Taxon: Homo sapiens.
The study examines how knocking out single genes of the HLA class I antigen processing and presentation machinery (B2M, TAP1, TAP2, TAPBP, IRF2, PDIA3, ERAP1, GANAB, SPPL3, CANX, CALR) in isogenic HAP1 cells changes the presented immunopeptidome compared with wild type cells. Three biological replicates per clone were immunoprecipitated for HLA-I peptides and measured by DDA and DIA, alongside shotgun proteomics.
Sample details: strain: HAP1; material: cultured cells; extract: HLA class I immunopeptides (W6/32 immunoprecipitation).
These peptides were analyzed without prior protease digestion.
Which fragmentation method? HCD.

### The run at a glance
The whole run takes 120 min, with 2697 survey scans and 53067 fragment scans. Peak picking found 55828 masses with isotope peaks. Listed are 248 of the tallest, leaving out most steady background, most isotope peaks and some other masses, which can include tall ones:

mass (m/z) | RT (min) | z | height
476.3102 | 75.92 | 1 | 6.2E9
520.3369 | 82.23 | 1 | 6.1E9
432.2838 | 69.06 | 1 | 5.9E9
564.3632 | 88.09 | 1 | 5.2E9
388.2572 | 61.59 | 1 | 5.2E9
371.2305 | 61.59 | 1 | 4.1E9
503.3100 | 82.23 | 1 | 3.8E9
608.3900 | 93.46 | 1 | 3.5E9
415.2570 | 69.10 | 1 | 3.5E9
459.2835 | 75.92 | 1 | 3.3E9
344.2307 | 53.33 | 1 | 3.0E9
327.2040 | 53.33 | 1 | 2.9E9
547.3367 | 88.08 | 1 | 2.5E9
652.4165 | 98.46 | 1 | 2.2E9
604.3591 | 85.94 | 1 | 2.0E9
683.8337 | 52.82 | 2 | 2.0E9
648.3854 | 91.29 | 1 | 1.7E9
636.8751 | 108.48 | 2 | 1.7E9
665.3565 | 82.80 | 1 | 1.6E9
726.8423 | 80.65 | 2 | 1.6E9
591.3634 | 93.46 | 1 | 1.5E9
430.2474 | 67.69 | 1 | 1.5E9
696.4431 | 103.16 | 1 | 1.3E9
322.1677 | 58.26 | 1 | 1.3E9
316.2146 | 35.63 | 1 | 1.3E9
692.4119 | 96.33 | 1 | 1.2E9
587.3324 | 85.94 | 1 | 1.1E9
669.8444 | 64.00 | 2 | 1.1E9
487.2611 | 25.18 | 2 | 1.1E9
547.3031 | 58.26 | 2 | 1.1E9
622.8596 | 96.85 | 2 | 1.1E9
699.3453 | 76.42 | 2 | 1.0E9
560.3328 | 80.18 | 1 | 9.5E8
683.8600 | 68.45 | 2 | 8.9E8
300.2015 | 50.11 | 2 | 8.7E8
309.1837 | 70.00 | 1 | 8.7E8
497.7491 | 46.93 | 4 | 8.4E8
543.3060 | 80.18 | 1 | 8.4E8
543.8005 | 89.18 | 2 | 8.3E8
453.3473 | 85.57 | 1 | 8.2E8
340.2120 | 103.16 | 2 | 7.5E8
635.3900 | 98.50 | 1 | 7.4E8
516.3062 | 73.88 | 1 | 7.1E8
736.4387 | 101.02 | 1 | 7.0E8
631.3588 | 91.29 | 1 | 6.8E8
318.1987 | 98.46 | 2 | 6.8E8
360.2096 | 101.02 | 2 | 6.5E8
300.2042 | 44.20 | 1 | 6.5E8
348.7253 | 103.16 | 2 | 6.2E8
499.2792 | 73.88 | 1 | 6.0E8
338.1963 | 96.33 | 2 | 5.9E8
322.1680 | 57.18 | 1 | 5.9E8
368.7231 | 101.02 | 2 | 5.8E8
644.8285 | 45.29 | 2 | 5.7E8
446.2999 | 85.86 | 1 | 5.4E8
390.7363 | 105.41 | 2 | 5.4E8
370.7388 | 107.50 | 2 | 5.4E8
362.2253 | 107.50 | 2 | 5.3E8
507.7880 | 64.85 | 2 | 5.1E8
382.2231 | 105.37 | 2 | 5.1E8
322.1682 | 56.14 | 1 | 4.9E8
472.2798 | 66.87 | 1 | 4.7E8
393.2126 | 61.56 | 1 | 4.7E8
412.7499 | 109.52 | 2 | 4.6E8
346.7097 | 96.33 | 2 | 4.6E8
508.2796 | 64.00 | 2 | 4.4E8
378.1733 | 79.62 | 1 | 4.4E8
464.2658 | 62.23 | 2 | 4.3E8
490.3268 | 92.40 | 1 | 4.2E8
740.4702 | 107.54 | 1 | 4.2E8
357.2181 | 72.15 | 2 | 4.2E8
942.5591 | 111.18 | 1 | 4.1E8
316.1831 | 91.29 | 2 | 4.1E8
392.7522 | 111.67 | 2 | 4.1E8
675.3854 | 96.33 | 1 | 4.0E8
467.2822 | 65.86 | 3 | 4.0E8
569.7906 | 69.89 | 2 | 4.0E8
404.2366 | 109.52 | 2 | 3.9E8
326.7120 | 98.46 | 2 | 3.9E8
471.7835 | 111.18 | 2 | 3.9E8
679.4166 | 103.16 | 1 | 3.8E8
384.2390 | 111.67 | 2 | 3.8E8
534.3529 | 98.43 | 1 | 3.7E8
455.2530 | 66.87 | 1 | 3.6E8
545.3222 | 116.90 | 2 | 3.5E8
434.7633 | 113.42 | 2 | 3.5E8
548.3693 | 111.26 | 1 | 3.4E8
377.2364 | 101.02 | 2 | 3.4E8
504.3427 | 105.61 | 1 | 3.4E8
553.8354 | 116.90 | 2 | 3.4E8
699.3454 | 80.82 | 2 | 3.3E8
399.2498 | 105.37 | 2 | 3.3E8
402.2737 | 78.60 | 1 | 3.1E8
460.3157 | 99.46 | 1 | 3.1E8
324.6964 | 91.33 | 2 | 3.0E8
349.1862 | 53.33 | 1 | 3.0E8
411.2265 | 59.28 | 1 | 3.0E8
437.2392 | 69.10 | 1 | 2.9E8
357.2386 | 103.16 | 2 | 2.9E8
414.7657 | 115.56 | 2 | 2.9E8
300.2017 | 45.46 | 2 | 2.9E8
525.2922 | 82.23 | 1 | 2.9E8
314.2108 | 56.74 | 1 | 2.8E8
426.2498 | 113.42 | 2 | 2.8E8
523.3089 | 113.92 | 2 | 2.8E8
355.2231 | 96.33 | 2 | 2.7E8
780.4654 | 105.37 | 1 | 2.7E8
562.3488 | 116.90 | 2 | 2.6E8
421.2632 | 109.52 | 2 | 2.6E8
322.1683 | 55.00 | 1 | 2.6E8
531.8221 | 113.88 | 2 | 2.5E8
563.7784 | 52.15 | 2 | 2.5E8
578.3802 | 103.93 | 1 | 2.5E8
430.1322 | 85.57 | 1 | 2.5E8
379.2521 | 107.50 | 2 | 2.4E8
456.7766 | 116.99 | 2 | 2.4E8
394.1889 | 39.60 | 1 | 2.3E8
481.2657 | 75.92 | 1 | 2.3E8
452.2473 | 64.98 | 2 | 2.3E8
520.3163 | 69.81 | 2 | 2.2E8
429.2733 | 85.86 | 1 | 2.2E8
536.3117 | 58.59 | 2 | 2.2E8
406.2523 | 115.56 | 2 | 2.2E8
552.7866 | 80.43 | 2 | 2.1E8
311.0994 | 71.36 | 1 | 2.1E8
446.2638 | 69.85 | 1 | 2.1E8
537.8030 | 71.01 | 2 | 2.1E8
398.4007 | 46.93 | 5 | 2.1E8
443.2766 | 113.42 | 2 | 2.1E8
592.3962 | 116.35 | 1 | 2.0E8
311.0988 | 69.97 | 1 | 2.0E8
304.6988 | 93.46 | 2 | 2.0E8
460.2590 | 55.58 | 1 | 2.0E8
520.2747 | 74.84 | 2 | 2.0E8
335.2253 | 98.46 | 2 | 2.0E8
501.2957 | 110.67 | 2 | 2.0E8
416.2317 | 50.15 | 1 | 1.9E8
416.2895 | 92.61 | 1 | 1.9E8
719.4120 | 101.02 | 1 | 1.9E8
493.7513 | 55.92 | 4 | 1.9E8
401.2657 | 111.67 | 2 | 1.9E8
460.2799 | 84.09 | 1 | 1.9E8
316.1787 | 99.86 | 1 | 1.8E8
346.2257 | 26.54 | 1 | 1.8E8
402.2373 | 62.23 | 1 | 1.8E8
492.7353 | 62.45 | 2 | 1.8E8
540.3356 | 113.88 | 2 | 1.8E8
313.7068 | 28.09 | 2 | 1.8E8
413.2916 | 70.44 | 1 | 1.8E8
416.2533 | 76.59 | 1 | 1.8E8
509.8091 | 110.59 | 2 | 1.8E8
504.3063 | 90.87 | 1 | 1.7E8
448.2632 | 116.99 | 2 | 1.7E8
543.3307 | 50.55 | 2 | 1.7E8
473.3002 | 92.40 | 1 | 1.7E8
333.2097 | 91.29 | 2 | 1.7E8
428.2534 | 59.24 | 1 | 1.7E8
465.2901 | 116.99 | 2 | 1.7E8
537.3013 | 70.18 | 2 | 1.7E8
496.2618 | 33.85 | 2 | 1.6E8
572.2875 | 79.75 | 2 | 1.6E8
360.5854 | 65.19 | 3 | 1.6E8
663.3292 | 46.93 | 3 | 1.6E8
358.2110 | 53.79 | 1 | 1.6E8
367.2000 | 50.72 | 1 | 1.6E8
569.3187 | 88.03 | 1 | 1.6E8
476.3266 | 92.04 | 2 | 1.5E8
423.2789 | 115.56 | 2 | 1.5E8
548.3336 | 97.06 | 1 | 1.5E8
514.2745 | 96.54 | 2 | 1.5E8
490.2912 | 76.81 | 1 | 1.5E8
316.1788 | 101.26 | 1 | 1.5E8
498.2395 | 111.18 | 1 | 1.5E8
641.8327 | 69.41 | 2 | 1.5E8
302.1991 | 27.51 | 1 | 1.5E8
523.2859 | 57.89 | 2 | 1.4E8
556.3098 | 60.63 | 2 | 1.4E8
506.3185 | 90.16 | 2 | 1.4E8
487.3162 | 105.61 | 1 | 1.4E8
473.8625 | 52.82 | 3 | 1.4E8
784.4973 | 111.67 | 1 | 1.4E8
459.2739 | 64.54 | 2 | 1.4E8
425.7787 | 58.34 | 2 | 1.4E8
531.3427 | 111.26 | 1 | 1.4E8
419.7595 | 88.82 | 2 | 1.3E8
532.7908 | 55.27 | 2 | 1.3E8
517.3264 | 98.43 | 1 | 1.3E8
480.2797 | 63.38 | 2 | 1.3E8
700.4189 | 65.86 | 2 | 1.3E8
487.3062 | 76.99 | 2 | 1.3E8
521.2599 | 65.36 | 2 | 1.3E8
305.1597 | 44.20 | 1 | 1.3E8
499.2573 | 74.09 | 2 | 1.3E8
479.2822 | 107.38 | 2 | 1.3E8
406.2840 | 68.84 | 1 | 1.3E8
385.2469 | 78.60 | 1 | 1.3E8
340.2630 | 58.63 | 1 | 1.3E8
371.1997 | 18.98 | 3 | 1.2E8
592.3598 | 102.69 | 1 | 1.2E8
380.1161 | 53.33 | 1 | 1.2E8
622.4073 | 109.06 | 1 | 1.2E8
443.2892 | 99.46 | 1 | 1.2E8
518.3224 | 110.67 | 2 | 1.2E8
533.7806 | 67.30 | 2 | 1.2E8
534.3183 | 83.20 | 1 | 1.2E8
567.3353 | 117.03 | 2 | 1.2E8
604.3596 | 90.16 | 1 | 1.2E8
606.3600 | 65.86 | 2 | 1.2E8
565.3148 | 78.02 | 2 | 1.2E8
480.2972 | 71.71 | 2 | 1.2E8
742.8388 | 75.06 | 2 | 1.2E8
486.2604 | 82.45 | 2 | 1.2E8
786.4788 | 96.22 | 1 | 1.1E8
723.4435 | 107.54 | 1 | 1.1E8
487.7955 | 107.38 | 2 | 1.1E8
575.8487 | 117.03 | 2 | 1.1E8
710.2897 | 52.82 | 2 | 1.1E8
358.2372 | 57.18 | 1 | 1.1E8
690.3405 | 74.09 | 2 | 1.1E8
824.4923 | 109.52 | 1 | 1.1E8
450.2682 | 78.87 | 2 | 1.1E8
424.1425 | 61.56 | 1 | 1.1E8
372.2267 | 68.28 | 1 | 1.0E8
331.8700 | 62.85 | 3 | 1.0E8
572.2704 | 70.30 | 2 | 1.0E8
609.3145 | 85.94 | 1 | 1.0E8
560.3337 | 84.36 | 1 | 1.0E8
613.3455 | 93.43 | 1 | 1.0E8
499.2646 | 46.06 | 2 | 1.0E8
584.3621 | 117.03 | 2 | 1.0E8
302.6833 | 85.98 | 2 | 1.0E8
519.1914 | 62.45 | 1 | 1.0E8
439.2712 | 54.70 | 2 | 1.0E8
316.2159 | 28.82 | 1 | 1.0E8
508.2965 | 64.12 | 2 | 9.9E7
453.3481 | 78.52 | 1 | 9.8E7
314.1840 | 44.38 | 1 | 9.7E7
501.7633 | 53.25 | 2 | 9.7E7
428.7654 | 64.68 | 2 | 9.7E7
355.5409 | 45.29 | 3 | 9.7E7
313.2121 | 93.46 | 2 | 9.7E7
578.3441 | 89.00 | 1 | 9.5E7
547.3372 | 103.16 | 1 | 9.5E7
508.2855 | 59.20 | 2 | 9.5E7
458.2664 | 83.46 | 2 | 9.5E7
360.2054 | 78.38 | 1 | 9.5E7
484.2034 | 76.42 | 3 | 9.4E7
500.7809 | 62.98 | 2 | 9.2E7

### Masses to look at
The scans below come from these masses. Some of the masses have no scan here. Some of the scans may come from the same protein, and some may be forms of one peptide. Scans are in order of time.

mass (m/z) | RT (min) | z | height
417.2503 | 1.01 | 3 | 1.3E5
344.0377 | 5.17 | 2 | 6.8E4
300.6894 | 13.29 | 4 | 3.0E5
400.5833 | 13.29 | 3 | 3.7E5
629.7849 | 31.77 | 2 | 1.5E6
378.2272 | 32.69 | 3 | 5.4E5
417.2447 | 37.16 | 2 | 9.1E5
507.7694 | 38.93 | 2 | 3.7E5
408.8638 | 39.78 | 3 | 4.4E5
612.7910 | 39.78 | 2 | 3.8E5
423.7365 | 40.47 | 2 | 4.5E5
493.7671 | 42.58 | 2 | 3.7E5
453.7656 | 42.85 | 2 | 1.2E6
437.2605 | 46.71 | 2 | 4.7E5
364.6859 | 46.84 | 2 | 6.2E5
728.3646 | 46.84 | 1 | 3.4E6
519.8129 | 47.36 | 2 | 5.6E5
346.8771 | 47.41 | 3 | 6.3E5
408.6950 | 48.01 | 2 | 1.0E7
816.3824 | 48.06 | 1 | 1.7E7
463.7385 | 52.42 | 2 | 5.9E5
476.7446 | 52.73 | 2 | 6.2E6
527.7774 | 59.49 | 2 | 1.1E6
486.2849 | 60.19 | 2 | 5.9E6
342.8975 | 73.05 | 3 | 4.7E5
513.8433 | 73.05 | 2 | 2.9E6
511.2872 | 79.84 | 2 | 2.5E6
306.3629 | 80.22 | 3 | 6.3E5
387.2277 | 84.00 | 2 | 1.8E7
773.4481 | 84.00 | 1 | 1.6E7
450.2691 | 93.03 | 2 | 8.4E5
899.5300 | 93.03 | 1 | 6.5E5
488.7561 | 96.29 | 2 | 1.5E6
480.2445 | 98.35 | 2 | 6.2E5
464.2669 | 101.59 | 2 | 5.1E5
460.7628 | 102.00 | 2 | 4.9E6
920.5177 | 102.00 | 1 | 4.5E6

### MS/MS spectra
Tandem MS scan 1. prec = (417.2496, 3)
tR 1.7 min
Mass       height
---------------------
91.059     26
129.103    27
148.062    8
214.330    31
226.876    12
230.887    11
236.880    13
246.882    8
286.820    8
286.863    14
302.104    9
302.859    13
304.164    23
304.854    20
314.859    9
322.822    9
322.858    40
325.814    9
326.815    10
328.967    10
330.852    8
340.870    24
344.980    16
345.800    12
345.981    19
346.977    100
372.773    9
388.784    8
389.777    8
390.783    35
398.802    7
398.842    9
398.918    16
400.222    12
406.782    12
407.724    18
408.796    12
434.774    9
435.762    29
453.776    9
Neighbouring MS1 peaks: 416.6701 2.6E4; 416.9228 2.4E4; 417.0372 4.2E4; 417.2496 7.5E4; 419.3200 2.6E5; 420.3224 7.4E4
Proposed peptide: no peptide assigned

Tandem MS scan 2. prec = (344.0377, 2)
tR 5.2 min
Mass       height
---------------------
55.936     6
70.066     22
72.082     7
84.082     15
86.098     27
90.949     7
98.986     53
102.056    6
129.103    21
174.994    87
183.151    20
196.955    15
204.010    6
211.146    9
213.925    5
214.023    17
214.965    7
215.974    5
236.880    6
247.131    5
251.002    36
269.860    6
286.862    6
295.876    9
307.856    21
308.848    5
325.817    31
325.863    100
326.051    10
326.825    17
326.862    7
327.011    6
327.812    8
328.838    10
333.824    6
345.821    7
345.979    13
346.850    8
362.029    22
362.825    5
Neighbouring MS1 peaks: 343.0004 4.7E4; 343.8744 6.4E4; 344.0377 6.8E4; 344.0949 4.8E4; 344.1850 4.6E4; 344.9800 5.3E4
Proposed peptide: none found

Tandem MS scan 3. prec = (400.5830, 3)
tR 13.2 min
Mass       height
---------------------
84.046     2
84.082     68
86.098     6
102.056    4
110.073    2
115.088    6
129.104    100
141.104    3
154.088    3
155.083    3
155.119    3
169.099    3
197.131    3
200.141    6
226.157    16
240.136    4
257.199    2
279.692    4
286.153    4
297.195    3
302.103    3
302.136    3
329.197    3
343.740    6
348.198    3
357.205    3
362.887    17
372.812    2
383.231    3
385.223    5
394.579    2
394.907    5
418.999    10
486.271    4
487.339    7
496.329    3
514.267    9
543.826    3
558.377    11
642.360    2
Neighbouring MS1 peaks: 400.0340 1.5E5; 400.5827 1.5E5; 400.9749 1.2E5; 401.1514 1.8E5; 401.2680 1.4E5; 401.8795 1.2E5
Proposed peptide: REVEKAKRAL [very high]
Fragment ions: 84.046 = Imm-E-H2O, 84.082 = Imm-K-NH3, 86.098 = Imm-L/I, 102.056 = Imm-E, 279.692 = y5++, 286.153 = b2, 343.740 = y6++, 348.198 = b6-H2O++, 357.205 = b6++, 385.223 = b3, 394.579 = precursor-H2O+++, 394.907 = precursor-NH3+++, 486.271 = a4, 487.339 = y4, 514.267 = b4, 558.377 = y5, 642.360 = b5

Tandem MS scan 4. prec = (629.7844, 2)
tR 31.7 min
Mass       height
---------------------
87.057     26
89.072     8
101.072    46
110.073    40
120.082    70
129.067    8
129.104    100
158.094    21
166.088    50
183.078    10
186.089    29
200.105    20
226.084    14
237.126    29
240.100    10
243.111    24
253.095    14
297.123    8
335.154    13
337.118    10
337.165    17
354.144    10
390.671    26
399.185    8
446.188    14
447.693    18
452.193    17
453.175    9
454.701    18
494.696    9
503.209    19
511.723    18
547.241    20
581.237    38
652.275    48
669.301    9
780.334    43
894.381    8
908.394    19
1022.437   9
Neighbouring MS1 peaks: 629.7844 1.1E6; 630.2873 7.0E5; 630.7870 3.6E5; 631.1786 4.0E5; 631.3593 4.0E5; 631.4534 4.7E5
Proposed peptide: AQHDEAQQNAF [very high]
Fragment ions: 87.057 = Imm-N, 101.072 = Imm-Q, 110.073 = Imm-H, 120.082 = Imm-F, 158.094 = internal NA-CO, 166.088 = y1, 183.078 = b2-NH3, 186.089 = internal NA, 200.105 = b2, 237.126 = y2, 243.111 = internal QN, 253.095 = internal HD, 337.165 = b3, 390.671 = b7++, 446.188 = b8-NH3++, 452.193 = b4, 453.175 = internal HDEA, 454.701 = b8++, 503.209 = b9-NH3++, 511.723 = b9++, 547.241 = b10++, 581.237 = b5, 652.275 = b6, 780.334 = b7, 908.394 = b8, 1022.437 = b9

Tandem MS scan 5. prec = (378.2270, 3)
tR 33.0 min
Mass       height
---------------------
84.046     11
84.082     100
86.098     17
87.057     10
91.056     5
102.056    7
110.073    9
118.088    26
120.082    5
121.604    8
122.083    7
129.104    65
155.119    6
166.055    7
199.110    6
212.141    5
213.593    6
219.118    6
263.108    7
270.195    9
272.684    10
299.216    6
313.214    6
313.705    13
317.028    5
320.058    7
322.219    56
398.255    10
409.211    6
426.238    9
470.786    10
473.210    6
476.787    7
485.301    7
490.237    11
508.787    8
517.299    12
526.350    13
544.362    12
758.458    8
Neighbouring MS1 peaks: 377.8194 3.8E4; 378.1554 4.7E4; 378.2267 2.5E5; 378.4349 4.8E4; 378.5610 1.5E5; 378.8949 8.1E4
Proposed peptide: KM[+15.9949]VDLRGAKV [high]
Fragment ions: 84.082 = Imm-K-NH3, 86.098 = Imm-L/I, 118.088 = y1, 212.141 = b2-CH4SO, 313.705 = y6-NH3++, 322.219 = y6++, 398.255 = internal LRGA, 426.238 = b4-CH4SO, 473.210 = b4-NH3, 490.237 = b4, 758.458 = y7

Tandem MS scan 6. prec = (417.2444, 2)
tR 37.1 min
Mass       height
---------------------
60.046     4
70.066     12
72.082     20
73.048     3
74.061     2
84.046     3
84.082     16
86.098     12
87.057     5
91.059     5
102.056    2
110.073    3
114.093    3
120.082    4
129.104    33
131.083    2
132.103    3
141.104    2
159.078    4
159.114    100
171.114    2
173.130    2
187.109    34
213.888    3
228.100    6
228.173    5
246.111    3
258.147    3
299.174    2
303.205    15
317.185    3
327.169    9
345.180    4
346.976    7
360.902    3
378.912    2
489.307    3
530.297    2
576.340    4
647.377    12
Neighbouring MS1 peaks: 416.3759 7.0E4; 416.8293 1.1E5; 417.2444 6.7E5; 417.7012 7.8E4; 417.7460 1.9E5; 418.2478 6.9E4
Proposed peptide: SVASSVKGV [very high]
Fragment ions: 60.046 = a1, 72.082 = Imm-V, 84.082 = Imm-K-NH3, 131.083 = internal AS-CO, 159.078 = internal AS, 159.114 = a2, 171.114 = internal VA, 187.109 = b2, 228.100 = internal ASS-H2O, 228.173 = internal VK, 246.111 = internal ASS, 258.147 = b3, 303.205 = y3, 317.185 = a4, 327.169 = b4-H2O, 345.180 = b4, 489.307 = y5, 576.340 = y6, 647.377 = y7

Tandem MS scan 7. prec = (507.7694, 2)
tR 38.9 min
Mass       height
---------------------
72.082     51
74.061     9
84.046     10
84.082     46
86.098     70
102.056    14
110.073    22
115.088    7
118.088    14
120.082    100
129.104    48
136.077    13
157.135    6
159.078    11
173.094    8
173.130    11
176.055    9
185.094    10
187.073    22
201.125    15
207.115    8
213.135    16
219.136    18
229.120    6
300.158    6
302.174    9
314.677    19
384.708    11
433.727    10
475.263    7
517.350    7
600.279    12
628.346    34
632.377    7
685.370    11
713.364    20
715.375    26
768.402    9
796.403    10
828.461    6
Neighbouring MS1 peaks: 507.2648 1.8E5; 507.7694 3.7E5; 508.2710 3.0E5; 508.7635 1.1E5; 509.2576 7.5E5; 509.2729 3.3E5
Proposed peptide: GEISPQREV [high]
Fragment ions: 72.082 = Imm-V, 84.046 = Imm-E-H2O, 86.098 = Imm-L/I, 102.056 = Imm-E, 118.088 = y1, 159.078 = a2, 187.073 = b2, 229.120 = y2-H2O, 300.158 = b3, 314.677 = y5++, 384.708 = b7++, 628.346 = y5, 715.375 = y6, 768.402 = b7, 828.461 = y7

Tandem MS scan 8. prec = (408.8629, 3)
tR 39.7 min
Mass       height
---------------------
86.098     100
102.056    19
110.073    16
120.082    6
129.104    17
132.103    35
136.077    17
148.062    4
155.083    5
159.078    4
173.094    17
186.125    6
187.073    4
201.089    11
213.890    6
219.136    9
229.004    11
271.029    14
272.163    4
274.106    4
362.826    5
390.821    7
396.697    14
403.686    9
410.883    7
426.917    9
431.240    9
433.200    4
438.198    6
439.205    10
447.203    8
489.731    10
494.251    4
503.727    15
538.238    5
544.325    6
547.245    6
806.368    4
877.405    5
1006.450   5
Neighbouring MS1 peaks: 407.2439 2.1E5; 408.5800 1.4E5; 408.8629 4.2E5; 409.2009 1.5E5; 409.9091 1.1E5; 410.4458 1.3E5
Proposed peptide: AEHRYYGESL [very high]
Fragment ions: 86.098 = Imm-L/I, 102.056 = Imm-E, 110.073 = Imm-H, 132.103 = y1, 136.077 = Imm-Y, 159.078 = internal GE-CO, 173.094 = a2, 187.073 = internal GE, 201.089 = b2, 219.136 = y2, 274.106 = internal GES, 439.205 = b7++, 494.251 = b4, 503.727 = b8++, 538.238 = b9-H2O++, 547.245 = b9++, 877.405 = b7, 1006.450 = b8

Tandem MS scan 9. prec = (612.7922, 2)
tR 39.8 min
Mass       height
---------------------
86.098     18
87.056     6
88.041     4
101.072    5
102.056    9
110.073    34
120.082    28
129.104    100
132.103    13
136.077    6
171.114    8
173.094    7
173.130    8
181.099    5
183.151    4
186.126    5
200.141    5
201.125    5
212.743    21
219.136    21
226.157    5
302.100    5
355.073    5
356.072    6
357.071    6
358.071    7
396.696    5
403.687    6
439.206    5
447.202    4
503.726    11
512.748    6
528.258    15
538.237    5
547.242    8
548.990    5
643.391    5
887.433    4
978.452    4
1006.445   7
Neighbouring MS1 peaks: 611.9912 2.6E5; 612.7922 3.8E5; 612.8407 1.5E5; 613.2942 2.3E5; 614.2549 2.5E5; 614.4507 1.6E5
Same neutral mass as scan 8, at another charge and at about the same time. The peaks in common include scan 8's b7++, b8, b8++, b9++, y1 and y2.
Proposed peptide: AEHRYYGESL [very high]
Fragment ions: 86.098 = Imm-L/I, 102.056 = Imm-E, 110.073 = Imm-H, 132.103 = y1, 136.077 = Imm-Y, 173.094 = a2, 201.125 = y2-H2O, 219.136 = y2, 439.206 = b7++, 503.726 = b8++, 512.748 = y8++, 538.237 = b9-H2O++, 547.242 = b9++, 887.433 = y7, 978.452 = a8, 1006.445 = b8

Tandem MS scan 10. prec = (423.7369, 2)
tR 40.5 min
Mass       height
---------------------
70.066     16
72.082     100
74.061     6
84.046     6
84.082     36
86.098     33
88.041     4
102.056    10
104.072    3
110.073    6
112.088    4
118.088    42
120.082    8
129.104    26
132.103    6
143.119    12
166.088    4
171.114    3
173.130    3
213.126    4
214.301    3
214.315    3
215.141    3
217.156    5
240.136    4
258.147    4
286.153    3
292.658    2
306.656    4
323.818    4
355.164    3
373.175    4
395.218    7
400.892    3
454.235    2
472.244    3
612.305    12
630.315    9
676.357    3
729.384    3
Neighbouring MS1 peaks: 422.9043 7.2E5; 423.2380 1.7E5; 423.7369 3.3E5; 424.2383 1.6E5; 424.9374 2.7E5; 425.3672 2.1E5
Proposed peptide: KEDVGTVV [high]
Fragment ions: 72.082 = Imm-V, 74.061 = Imm-T, 84.046 = Imm-E-H2O, 84.082 = Imm-K-NH3, 88.041 = Imm-D, 102.056 = Imm-E, 118.088 = y1, 217.156 = y2, 240.136 = b2-H2O, 258.147 = b2, 306.656 = b6-H2O++, 355.164 = b3-H2O, 373.175 = b3, 454.235 = b4-H2O, 472.244 = b4, 612.305 = b6-H2O, 630.315 = b6, 729.384 = b7

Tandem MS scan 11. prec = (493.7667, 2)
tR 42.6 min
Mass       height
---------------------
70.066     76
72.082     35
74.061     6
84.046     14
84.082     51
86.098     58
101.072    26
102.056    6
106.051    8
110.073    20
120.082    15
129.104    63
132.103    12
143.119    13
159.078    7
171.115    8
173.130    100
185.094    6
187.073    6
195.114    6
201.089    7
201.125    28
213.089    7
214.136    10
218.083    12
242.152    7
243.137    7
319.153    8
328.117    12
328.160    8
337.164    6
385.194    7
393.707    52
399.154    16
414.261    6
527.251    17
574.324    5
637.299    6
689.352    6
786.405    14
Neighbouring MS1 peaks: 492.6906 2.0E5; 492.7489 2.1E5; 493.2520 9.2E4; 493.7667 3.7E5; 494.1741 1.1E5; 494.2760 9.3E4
Proposed peptide: TVPDDAKQL [very high]
Fragment ions: 70.066 = Imm-P, 72.082 = Imm-V, 74.061 = a1, 84.046 = Imm-Q-NH3, 84.082 = Imm-K-NH3, 86.098 = Imm-L/I, 101.072 = Imm-Q, 132.103 = y1, 159.078 = internal DA-CO, 173.130 = a2, 185.094 = internal PD-CO, 187.073 = internal DA, 201.125 = b2, 213.089 = internal PD, 242.152 = y2-H2O, 243.137 = y2-NH3, 328.117 = internal PDD, 385.194 = y7-NH3++, 393.707 = y7++, 399.154 = internal PDDA, 527.251 = internal PDDAK, 574.324 = y5, 689.352 = y6, 786.405 = y7

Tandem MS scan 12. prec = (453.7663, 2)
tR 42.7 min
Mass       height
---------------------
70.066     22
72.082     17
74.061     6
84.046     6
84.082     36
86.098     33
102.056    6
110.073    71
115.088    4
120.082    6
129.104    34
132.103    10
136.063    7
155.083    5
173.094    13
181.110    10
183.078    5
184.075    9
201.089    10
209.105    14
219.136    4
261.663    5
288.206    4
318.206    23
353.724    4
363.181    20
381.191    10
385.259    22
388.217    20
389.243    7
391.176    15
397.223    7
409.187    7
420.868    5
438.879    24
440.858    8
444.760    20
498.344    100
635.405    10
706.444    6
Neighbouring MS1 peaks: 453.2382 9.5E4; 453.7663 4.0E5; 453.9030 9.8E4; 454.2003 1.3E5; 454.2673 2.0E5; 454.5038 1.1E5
Proposed peptide: EAAHPIRL [very high]
Fragment ions: 70.066 = Imm-P, 84.046 = Imm-E-H2O, 86.098 = Imm-L/I, 102.056 = a1, 110.073 = Imm-H, 132.103 = y1, 173.094 = a2, 181.110 = internal AH-CO, 183.078 = b2-H2O, 201.089 = b2, 209.105 = internal AH, 288.206 = y2, 318.206 = y5++, 353.724 = y6++, 381.191 = a4, 388.217 = b7++, 389.243 = y7++, 391.176 = b4-H2O, 409.187 = b4, 444.760 = precursor-H2O++, 498.344 = y4, 635.405 = y5, 706.444 = y6

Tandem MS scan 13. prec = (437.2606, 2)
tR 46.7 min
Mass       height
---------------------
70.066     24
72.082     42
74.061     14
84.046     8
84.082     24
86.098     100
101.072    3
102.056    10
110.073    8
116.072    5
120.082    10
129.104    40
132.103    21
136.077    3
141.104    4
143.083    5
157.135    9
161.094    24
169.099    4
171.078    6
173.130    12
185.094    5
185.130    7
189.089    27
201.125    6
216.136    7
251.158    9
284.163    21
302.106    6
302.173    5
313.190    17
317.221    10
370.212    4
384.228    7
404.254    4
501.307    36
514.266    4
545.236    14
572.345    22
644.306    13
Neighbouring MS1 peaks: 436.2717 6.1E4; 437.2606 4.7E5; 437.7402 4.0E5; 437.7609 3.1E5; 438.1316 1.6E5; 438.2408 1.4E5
Proposed peptide: TSIAPSKGL [very high]
Fragment ions: 70.066 = Imm-P, 74.061 = a1, 84.082 = Imm-K-NH3, 86.098 = Imm-L/I, 132.103 = y1, 141.104 = internal AP-CO, 157.135 = internal IA-CO, 161.094 = a2, 169.099 = internal AP, 171.078 = b2-H2O, 173.130 = internal SI-CO, 185.094 = internal PS, 185.130 = internal IA, 189.089 = b2, 201.125 = internal SI, 216.136 = internal SK, 251.158 = y5++, 284.163 = b3-H2O, 302.173 = b3, 313.190 = internal PSK, 317.221 = y3, 370.212 = internal PSKG, 384.228 = internal APSK, 404.254 = y4, 501.307 = y5, 572.345 = y6

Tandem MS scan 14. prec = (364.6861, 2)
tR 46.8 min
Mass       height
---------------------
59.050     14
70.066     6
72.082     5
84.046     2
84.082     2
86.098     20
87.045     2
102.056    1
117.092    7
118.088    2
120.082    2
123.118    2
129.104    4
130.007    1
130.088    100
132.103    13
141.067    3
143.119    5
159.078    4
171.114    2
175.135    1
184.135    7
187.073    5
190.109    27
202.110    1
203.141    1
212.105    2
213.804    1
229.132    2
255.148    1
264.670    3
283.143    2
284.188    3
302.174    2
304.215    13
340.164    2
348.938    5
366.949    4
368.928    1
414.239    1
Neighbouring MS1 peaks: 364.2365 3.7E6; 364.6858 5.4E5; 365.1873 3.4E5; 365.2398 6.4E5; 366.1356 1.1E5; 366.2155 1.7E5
Proposed peptide: GEAGPGGAL [very high]
Fragment ions: 70.066 = Imm-P, 84.046 = Imm-E-H2O, 86.098 = Imm-L/I, 102.056 = Imm-E, 132.103 = y1, 159.078 = a2, 187.073 = b2, 203.141 = y2, 414.239 = y5

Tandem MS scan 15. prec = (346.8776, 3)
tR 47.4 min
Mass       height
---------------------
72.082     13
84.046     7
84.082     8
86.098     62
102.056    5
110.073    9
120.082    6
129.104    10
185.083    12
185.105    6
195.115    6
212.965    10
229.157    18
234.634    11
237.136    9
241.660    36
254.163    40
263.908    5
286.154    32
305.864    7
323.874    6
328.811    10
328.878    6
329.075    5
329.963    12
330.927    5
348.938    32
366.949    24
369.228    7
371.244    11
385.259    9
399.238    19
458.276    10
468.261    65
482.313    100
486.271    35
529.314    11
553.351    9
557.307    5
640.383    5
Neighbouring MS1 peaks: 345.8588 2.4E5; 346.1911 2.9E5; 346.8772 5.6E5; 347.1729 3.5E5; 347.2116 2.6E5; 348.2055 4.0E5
Proposed peptide: TVREAPRPL [very high]
Fragment ions: 72.082 = Imm-V, 84.046 = Imm-E-H2O, 86.098 = Imm-L/I, 102.056 = Imm-E, 229.157 = y2, 234.634 = b4-H2O++, 241.660 = y4++, 254.163 = internal PR, 286.154 = internal RE, 385.259 = y3, 458.276 = a4, 468.261 = b4-H2O, 482.313 = y4, 486.271 = b4, 529.314 = a5, 553.351 = y5, 557.307 = b5

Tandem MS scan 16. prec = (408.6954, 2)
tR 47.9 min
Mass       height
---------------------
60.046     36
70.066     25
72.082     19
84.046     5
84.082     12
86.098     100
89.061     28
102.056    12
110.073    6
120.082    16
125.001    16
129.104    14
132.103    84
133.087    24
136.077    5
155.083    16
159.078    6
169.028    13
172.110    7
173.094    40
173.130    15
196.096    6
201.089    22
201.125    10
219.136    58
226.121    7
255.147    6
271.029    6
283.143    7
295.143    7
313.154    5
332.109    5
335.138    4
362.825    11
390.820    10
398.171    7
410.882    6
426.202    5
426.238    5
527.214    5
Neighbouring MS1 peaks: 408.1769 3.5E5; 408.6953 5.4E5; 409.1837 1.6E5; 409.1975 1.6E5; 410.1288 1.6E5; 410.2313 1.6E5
Proposed peptide: AEDGPGASL [very high]
Fragment ions: 60.046 = Imm-S, 70.066 = Imm-P, 84.046 = Imm-E-H2O, 86.098 = Imm-L/I, 102.056 = Imm-E, 132.103 = y1, 155.083 = internal GP, 159.078 = internal AS, 173.094 = a2, 201.089 = b2, 201.125 = y2-H2O, 219.136 = y2, 226.121 = internal PGA, 283.143 = internal GPGA, 313.154 = internal PGAS, 426.238 = y5-H2O, 527.214 = b6

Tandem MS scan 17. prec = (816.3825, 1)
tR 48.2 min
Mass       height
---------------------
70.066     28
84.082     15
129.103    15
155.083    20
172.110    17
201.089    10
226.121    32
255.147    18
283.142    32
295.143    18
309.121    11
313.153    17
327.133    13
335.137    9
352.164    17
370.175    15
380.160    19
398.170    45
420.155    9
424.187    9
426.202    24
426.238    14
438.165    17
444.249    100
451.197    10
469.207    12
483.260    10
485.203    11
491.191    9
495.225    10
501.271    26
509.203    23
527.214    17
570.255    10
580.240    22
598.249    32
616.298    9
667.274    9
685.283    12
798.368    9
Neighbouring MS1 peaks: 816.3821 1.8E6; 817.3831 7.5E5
Proposed peptide: AEDGPGASL [very high]
Fragment ions: 70.066 = Imm-P, 155.083 = internal GP, 201.089 = b2, 226.121 = internal PGA, 283.142 = internal GPGA, 313.153 = internal PGAS, 327.133 = internal DGPG, 426.238 = y5-H2O, 444.249 = y5, 483.260 = y6-H2O, 501.271 = y6, 509.203 = b6-H2O, 527.214 = b6, 570.255 = a7, 580.240 = b7-H2O, 598.249 = b7, 616.298 = y7, 667.274 = b8-H2O, 685.283 = b8, 798.368 = precursor-H2O

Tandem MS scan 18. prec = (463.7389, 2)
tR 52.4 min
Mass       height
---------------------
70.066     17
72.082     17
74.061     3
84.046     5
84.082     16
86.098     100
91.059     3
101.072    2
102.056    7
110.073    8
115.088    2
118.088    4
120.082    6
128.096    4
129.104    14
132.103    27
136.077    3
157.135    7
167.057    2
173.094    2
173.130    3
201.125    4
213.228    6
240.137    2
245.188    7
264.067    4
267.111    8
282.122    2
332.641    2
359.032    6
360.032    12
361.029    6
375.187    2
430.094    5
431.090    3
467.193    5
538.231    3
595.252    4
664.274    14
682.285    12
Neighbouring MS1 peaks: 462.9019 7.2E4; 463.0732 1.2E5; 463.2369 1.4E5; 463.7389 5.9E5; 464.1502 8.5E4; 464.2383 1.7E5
Proposed peptide: HEAEAGSLL [very high]
Fragment ions: 84.046 = Imm-E-H2O, 86.098 = Imm-L/I, 102.056 = Imm-E, 110.073 = Imm-H, 132.103 = y1, 173.130 = internal SL-CO, 201.125 = internal SL, 245.188 = y2, 267.111 = b2, 332.641 = b7-H2O++, 467.193 = b4, 538.231 = b5, 595.252 = b6, 664.274 = b7-H2O, 682.285 = b7

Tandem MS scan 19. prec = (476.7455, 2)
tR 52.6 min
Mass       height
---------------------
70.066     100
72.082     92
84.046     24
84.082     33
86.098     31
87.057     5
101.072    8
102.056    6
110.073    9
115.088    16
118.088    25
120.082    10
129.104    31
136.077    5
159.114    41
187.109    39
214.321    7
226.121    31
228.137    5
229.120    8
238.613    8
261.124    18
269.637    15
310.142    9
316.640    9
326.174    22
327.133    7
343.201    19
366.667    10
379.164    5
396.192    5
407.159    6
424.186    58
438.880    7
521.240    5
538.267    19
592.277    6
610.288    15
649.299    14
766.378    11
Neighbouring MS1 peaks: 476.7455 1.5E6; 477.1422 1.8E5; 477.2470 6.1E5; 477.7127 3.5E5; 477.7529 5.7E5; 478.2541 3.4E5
Proposed peptide: VSPPDNPQV [high]
Fragment ions: 70.066 = Imm-P, 72.082 = Imm-V, 84.046 = Imm-Q-NH3, 87.057 = Imm-N, 101.072 = Imm-Q, 118.088 = y1, 159.114 = a2, 187.109 = b2, 226.121 = internal PQ, 228.137 = y2-H2O, 229.120 = y2-NH3, 310.142 = internal PPD, 326.174 = y3-NH3, 327.133 = internal PDN, 343.201 = y3, 424.186 = internal PPDN, 521.240 = internal PPDNP, 592.277 = b6-H2O, 610.288 = b6, 649.299 = internal PPDNPQ, 766.378 = y7

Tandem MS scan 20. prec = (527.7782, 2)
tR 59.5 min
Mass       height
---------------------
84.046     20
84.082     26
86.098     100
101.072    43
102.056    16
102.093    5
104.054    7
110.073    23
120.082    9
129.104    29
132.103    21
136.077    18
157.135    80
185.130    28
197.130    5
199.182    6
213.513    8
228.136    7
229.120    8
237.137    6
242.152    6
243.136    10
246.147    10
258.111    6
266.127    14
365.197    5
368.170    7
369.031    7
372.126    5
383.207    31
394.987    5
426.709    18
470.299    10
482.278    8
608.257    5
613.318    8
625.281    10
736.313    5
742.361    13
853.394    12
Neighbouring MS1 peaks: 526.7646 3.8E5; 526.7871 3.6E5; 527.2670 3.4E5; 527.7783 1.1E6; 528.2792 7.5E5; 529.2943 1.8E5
Proposed peptide: ALQEMVHQV [very high]
Fragment ions: 84.046 = Imm-E-H2O, 86.098 = Imm-L/I, 101.072 = Imm-Q, 102.056 = Imm-E, 104.054 = Imm-M, 110.073 = Imm-H, 157.135 = a2, 185.130 = b2, 228.136 = y2-H2O, 229.120 = y2-NH3, 237.137 = internal VH, 242.152 = internal LQ, 246.147 = y2, 258.111 = internal QE, 266.127 = internal HQ, 365.197 = y3-H2O, 383.207 = y3, 426.709 = y7-H2O++, 482.278 = y4, 613.318 = y5, 742.361 = y6, 853.394 = y7-NH3

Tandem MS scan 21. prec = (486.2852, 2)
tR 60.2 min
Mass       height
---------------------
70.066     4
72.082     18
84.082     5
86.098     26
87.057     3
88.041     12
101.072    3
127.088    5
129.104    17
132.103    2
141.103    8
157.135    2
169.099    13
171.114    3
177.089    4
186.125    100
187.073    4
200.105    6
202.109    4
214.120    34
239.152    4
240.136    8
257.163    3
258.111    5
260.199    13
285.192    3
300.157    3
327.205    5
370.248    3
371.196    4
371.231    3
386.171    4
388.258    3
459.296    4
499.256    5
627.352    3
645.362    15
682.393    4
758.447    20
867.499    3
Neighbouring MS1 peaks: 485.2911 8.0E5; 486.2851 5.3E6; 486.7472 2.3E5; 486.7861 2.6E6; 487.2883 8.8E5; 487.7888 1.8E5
Proposed peptide: NVLGEAQKL [very high]
Fragment ions: 72.082 = Imm-V, 84.082 = Imm-K-NH3, 86.098 = Imm-L/I, 87.057 = a1, 101.072 = Imm-Q, 132.103 = y1, 171.114 = internal LG, 186.125 = a2, 187.073 = internal GE, 200.105 = internal AQ, 214.120 = b2, 257.163 = internal QK, 258.111 = internal GEA, 260.199 = y2, 300.157 = internal LGE, 327.205 = b3, 370.248 = y3-H2O, 371.196 = internal LGEA, 371.231 = y3-NH3, 386.171 = internal GEAQ, 388.258 = y3, 459.296 = y4, 627.352 = y6-H2O, 645.362 = y6, 758.447 = y7

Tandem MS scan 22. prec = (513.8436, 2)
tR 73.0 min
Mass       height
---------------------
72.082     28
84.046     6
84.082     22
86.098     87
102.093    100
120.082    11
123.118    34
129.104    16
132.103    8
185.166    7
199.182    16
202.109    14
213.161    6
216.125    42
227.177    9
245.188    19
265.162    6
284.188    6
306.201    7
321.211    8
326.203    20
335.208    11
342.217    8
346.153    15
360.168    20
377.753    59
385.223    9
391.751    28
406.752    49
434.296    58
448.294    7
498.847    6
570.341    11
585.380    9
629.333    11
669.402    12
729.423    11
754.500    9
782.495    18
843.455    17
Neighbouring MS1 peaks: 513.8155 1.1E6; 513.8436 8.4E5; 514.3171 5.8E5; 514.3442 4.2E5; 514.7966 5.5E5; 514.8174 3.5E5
Proposed peptide: RLDGKVIIL [very high]
Fragment ions: 72.082 = Imm-V, 84.082 = Imm-K-NH3, 86.098 = Imm-L/I, 132.103 = y1, 227.177 = y2-H2O, 245.188 = y2, 326.203 = b6-H2O++, 335.208 = b6++, 385.223 = b3, 391.751 = b7++, 448.294 = b8++, 570.341 = b5, 754.500 = a7, 782.495 = b7

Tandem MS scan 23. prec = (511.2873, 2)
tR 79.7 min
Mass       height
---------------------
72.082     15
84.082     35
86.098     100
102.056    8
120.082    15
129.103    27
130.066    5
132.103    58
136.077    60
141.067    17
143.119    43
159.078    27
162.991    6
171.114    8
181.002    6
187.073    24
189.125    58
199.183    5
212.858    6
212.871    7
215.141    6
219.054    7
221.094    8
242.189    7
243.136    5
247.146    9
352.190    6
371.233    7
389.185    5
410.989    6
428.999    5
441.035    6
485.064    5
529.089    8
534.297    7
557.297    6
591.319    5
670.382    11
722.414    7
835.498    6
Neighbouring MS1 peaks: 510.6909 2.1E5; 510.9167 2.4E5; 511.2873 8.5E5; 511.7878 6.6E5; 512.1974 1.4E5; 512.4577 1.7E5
Proposed peptide: GELKELYGL [very high]
Fragment ions: 84.082 = Imm-K-NH3, 86.098 = Imm-L/I, 102.056 = Imm-E, 132.103 = y1, 136.077 = Imm-Y, 159.078 = a2, 171.114 = y2-H2O, 187.073 = b2, 189.125 = y2, 215.141 = internal EL-CO, 221.094 = internal YG, 242.189 = internal LK, 243.136 = internal EL, 352.190 = y3, 371.233 = internal ELK, 534.297 = internal KELY, 557.297 = b5, 670.382 = b6, 722.414 = y6, 835.498 = y7

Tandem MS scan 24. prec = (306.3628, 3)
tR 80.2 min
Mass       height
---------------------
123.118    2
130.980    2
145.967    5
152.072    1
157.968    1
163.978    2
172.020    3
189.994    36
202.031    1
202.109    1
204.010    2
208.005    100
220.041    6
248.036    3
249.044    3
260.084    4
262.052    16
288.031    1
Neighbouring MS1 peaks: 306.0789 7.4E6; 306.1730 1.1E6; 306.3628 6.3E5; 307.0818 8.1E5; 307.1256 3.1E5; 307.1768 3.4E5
Proposed peptide: unidentified

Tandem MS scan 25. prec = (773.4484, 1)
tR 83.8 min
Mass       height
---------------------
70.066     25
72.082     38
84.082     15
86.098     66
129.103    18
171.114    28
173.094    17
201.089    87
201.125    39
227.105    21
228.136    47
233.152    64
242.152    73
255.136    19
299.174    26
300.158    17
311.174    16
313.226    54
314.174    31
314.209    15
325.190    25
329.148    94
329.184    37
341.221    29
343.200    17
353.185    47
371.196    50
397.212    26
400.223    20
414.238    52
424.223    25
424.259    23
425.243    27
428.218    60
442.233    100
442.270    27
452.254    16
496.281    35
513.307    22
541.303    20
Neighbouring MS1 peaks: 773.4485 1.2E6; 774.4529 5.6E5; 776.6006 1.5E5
Proposed peptide: AEIGAVTL [very high]
Fragment ions: 72.082 = Imm-V, 86.098 = Imm-L/I, 173.094 = a2, 201.089 = b2, 228.136 = internal GAV, 233.152 = y2, 242.152 = internal IGA, 300.158 = internal EIG, 314.174 = b3, 314.209 = y3-H2O, 329.184 = internal GAVT, 341.221 = internal IGAV, 343.200 = a4, 353.185 = b4-H2O, 371.196 = b4, 414.238 = a5, 424.223 = b5-H2O, 442.233 = b5, 442.270 = y5-H2O, 513.307 = a6, 541.303 = b6

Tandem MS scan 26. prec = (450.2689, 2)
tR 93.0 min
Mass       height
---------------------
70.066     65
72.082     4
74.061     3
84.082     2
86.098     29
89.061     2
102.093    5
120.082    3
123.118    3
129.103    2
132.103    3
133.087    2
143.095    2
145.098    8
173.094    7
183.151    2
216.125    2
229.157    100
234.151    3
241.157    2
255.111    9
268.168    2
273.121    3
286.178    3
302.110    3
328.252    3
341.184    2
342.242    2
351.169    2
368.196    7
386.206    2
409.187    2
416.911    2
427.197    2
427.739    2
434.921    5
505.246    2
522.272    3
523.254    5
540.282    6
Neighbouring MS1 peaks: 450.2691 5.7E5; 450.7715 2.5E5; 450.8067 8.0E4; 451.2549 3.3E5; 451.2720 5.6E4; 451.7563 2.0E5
Proposed peptide: TAINGTLPL [very high]
Fragment ions: 70.066 = Imm-P, 74.061 = a1, 86.098 = Imm-L/I, 132.103 = y1, 145.098 = a2, 173.094 = b2, 229.157 = y2, 255.111 = internal NGT-H2O, 268.168 = b3-H2O, 273.121 = internal NGT, 286.178 = b3, 342.242 = y3, 386.206 = internal INGT, 540.282 = b6-H2O

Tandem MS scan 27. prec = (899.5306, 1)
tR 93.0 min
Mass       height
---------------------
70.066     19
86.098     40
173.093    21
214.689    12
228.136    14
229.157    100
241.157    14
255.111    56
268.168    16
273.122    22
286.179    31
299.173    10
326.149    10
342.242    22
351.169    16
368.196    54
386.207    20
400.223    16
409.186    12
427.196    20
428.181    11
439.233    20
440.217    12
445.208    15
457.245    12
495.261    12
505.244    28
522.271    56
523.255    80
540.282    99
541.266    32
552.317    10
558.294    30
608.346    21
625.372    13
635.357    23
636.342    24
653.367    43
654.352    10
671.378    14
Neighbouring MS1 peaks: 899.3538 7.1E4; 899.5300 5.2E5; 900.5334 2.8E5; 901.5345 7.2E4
Same neutral mass as scan 26, at another charge and at about the same time. The peaks in common include that scan's b2, b3, y2 and y3.
Proposed peptide: TAINGTLPL [very high]
Fragment ions: 70.066 = Imm-P, 86.098 = Imm-L/I, 173.093 = b2, 228.136 = internal IN, 229.157 = y2, 255.111 = internal NGT-H2O, 273.122 = internal NGT, 286.179 = b3, 299.173 = internal AIN, 342.242 = y3, 386.207 = internal INGT, 400.223 = b4, 439.233 = b5-H2O, 440.217 = b5-NH3, 457.245 = b5, 540.282 = b6-H2O, 541.266 = b6-NH3, 558.294 = b6, 653.367 = b7-H2O, 654.352 = b7-NH3, 671.378 = b7

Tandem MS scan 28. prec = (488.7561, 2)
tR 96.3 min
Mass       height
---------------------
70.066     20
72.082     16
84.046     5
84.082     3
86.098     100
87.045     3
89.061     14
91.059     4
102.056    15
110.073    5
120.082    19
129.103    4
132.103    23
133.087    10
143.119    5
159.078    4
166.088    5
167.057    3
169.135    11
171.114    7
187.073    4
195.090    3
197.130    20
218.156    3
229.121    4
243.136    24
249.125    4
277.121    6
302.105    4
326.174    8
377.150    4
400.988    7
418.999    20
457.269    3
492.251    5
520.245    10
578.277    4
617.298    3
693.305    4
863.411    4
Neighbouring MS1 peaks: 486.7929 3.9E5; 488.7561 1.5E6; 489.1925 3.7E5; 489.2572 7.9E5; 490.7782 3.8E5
Proposed peptide: FESGVPVEL [moderate]; KEDFPVEL [very low]
Different peptides fit this precursor.
Fragment ions (top candidate): 70.066 = Imm-P, 72.082 = Imm-V, 84.046 = Imm-E-H2O, 86.098 = Imm-L/I, 102.056 = Imm-E, 120.082 = Imm-F, 132.103 = y1, 169.135 = internal VP-CO, 197.130 = internal VP, 229.121 = internal VE, 243.136 = y2-H2O, 249.125 = a2, 277.121 = b2, 326.174 = internal PVE, 457.269 = y4, 492.251 = a5, 520.245 = b5, 617.298 = b6

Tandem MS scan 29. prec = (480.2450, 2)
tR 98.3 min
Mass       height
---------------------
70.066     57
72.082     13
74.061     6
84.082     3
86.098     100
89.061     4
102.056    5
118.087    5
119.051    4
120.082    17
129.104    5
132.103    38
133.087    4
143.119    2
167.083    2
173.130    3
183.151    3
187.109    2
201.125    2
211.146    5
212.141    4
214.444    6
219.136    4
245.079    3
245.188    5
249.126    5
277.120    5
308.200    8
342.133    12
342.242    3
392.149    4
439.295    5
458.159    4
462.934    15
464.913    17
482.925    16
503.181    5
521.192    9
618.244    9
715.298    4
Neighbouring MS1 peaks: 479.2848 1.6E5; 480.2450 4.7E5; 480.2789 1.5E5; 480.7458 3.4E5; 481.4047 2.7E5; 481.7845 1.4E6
Proposed peptide: FEDEPPLL [high]
Fragment ions: 70.066 = Imm-P, 86.098 = Imm-L/I, 102.056 = Imm-E, 120.082 = Imm-F, 132.103 = y1, 183.151 = internal PL-CO, 211.146 = internal PL, 245.079 = internal ED, 245.188 = y2, 249.126 = a2, 277.120 = b2, 308.200 = internal PPL, 342.133 = internal DEP, 342.242 = y3, 392.149 = b3, 439.295 = y4, 503.181 = b4-H2O, 521.192 = b4, 618.244 = b5, 715.298 = b6

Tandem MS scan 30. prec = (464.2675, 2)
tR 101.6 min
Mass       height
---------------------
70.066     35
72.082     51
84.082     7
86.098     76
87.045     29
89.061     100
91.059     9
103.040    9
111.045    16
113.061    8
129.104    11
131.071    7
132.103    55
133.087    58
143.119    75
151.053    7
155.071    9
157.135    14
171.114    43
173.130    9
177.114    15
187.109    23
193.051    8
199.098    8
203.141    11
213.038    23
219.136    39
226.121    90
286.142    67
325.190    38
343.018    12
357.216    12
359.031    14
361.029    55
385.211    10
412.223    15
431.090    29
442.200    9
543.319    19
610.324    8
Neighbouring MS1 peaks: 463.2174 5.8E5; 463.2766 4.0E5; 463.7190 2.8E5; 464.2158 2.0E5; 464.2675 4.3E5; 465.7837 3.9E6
Proposed peptide: GLDVPQVSL [very high]
Fragment ions: 70.066 = Imm-P, 72.082 = Imm-V, 86.098 = Imm-L/I, 132.103 = y1, 143.119 = a2, 171.114 = b2, 187.109 = internal VS, 219.136 = y2, 226.121 = internal PQ, 286.142 = b3, 325.190 = internal VPQ, 357.216 = a4, 385.211 = b4, 412.223 = internal PQVS, 543.319 = y5, 610.324 = b6

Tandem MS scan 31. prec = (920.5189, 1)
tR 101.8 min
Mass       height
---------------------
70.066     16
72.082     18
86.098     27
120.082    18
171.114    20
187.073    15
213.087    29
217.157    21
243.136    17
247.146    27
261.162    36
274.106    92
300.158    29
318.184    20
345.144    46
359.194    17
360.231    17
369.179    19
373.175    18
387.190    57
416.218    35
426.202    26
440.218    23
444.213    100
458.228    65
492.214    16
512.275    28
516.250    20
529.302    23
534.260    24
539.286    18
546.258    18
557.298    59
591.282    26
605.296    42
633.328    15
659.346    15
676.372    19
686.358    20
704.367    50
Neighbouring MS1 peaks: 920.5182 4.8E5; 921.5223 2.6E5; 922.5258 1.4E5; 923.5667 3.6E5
Proposed peptide: AVSGEIFVV [high]
Fragment ions: 72.082 = Imm-V, 86.098 = Imm-L/I, 120.082 = Imm-F, 171.114 = b2, 217.157 = y2, 274.106 = internal SGE, 300.158 = internal GEI, 360.231 = internal IFV, 373.175 = internal VSGE, 387.190 = internal SGEI, 416.218 = a5, 426.202 = b5-H2O, 444.213 = b5, 529.302 = a6, 539.286 = b6-H2O, 557.298 = b6, 676.372 = a7, 686.358 = b7-H2O, 704.367 = b7

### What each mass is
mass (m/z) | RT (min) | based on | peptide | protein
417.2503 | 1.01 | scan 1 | unlabelled | -
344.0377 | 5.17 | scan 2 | unlabelled | -
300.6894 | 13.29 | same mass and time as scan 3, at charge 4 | REVEKAKRAL | HSPA5
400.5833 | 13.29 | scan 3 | REVEKAKRAL | HSPA5
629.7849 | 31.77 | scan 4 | AQHDEAQQNAF | spa of Staphylococcus aureus, a contaminant
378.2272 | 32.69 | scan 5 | KM[+15.9949]VDLRGAKV | DACH1
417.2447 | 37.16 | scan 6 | SVASSVKGV | BDH2
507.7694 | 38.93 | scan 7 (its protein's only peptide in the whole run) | GEISPQREV | LMO7 (rests on one peptide)
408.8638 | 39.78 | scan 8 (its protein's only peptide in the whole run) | AEHRYYGESL | PRCP (rests on one peptide)
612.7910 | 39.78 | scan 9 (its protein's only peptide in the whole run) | AEHRYYGESL | PRCP (rests on one peptide)
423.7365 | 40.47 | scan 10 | KEDVGTVV | HSPA5
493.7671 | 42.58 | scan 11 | TVPDDAKQL | NEDD9
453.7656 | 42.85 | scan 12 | EAAHPIRL | PRPF8
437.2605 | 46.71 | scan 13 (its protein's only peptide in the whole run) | TSIAPSKGL | USP54 (rests on one peptide)
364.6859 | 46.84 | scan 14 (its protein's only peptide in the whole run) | GEAGPGGAL | ZNF219 (rests on one peptide)
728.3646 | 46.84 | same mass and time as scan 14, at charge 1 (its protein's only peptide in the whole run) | GEAGPGGAL | ZNF219 (rests on one peptide)
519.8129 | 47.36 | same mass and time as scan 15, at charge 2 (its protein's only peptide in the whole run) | TVREAPRPL | HEATR4 (rests on one peptide)
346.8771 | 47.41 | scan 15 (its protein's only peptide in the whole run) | TVREAPRPL | HEATR4 (rests on one peptide)
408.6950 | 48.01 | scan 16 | AEDGPGASL | OBSL1
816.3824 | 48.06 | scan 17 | AEDGPGASL | OBSL1
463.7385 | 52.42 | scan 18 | HEAEAGSLL | NBAS
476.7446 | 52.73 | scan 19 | VSPPDNPQV | PRPF8
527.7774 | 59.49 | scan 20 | ALQEMVHQV | NEDD9
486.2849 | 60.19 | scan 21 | NVLGEAQKL | spa of Staphylococcus aureus, a contaminant
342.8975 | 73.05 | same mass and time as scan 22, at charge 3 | RLDGKVIIL | BDH2
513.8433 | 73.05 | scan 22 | RLDGKVIIL | BDH2
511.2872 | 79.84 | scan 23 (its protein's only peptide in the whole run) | GELKELYGL | ACBD7 (rests on one peptide)
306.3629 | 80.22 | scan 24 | unlabelled | -
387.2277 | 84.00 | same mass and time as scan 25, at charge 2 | AEIGAVTL | TSEN34
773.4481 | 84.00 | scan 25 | AEIGAVTL | TSEN34
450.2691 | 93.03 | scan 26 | TAINGTLPL | SOX2
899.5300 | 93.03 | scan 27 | TAINGTLPL | SOX2
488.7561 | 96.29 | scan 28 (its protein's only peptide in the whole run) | FESGVPVEL (uncertain) | FAM13A, if the peptide is right (rests on one peptide)
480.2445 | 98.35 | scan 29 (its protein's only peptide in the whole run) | FEDEPPLL | YIPF5 (rests on one peptide)
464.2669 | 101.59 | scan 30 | GLDVPQVSL | EIF4A3
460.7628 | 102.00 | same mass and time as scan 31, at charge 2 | AVSGEIFVV | TOP2B
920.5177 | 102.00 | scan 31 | AVSGEIFVV | TOP2B

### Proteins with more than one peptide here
- Scans 3 and 10: 2 peptides of Endoplasmic reticulum chaperone BiP (HSPA5, P11021). These scans cover residues 24-31 and 290-299 of its 654 residues.
- Scans 4 and 21: 2 peptides of Immunoglobulin G-binding protein A (spa, P38507, Staphylococcus aureus), a common contaminant. These scans cover residues 37-47 and 77-85 of its 508 residues.
- Scans 6 and 22: 2 peptides of Dehydrogenase/reductase SDR family member 6 (BDH2, Q9BUT1). These scans cover residues 3-11 and 133-141 of its 245 residues.
- Scans 11 and 20: 2 peptides of Enhancer of filamentation 1 (NEDD9, Q14511). These scans cover residues 537-545 and 806-814 of its 834 residues.
- Scans 12 and 19: 2 peptides of Pre-mRNA-processing-splicing factor 8 (PRPF8, Q6P2Q9). These scans cover residues 1080-1087 and 2131-2139 of its 2335 residues.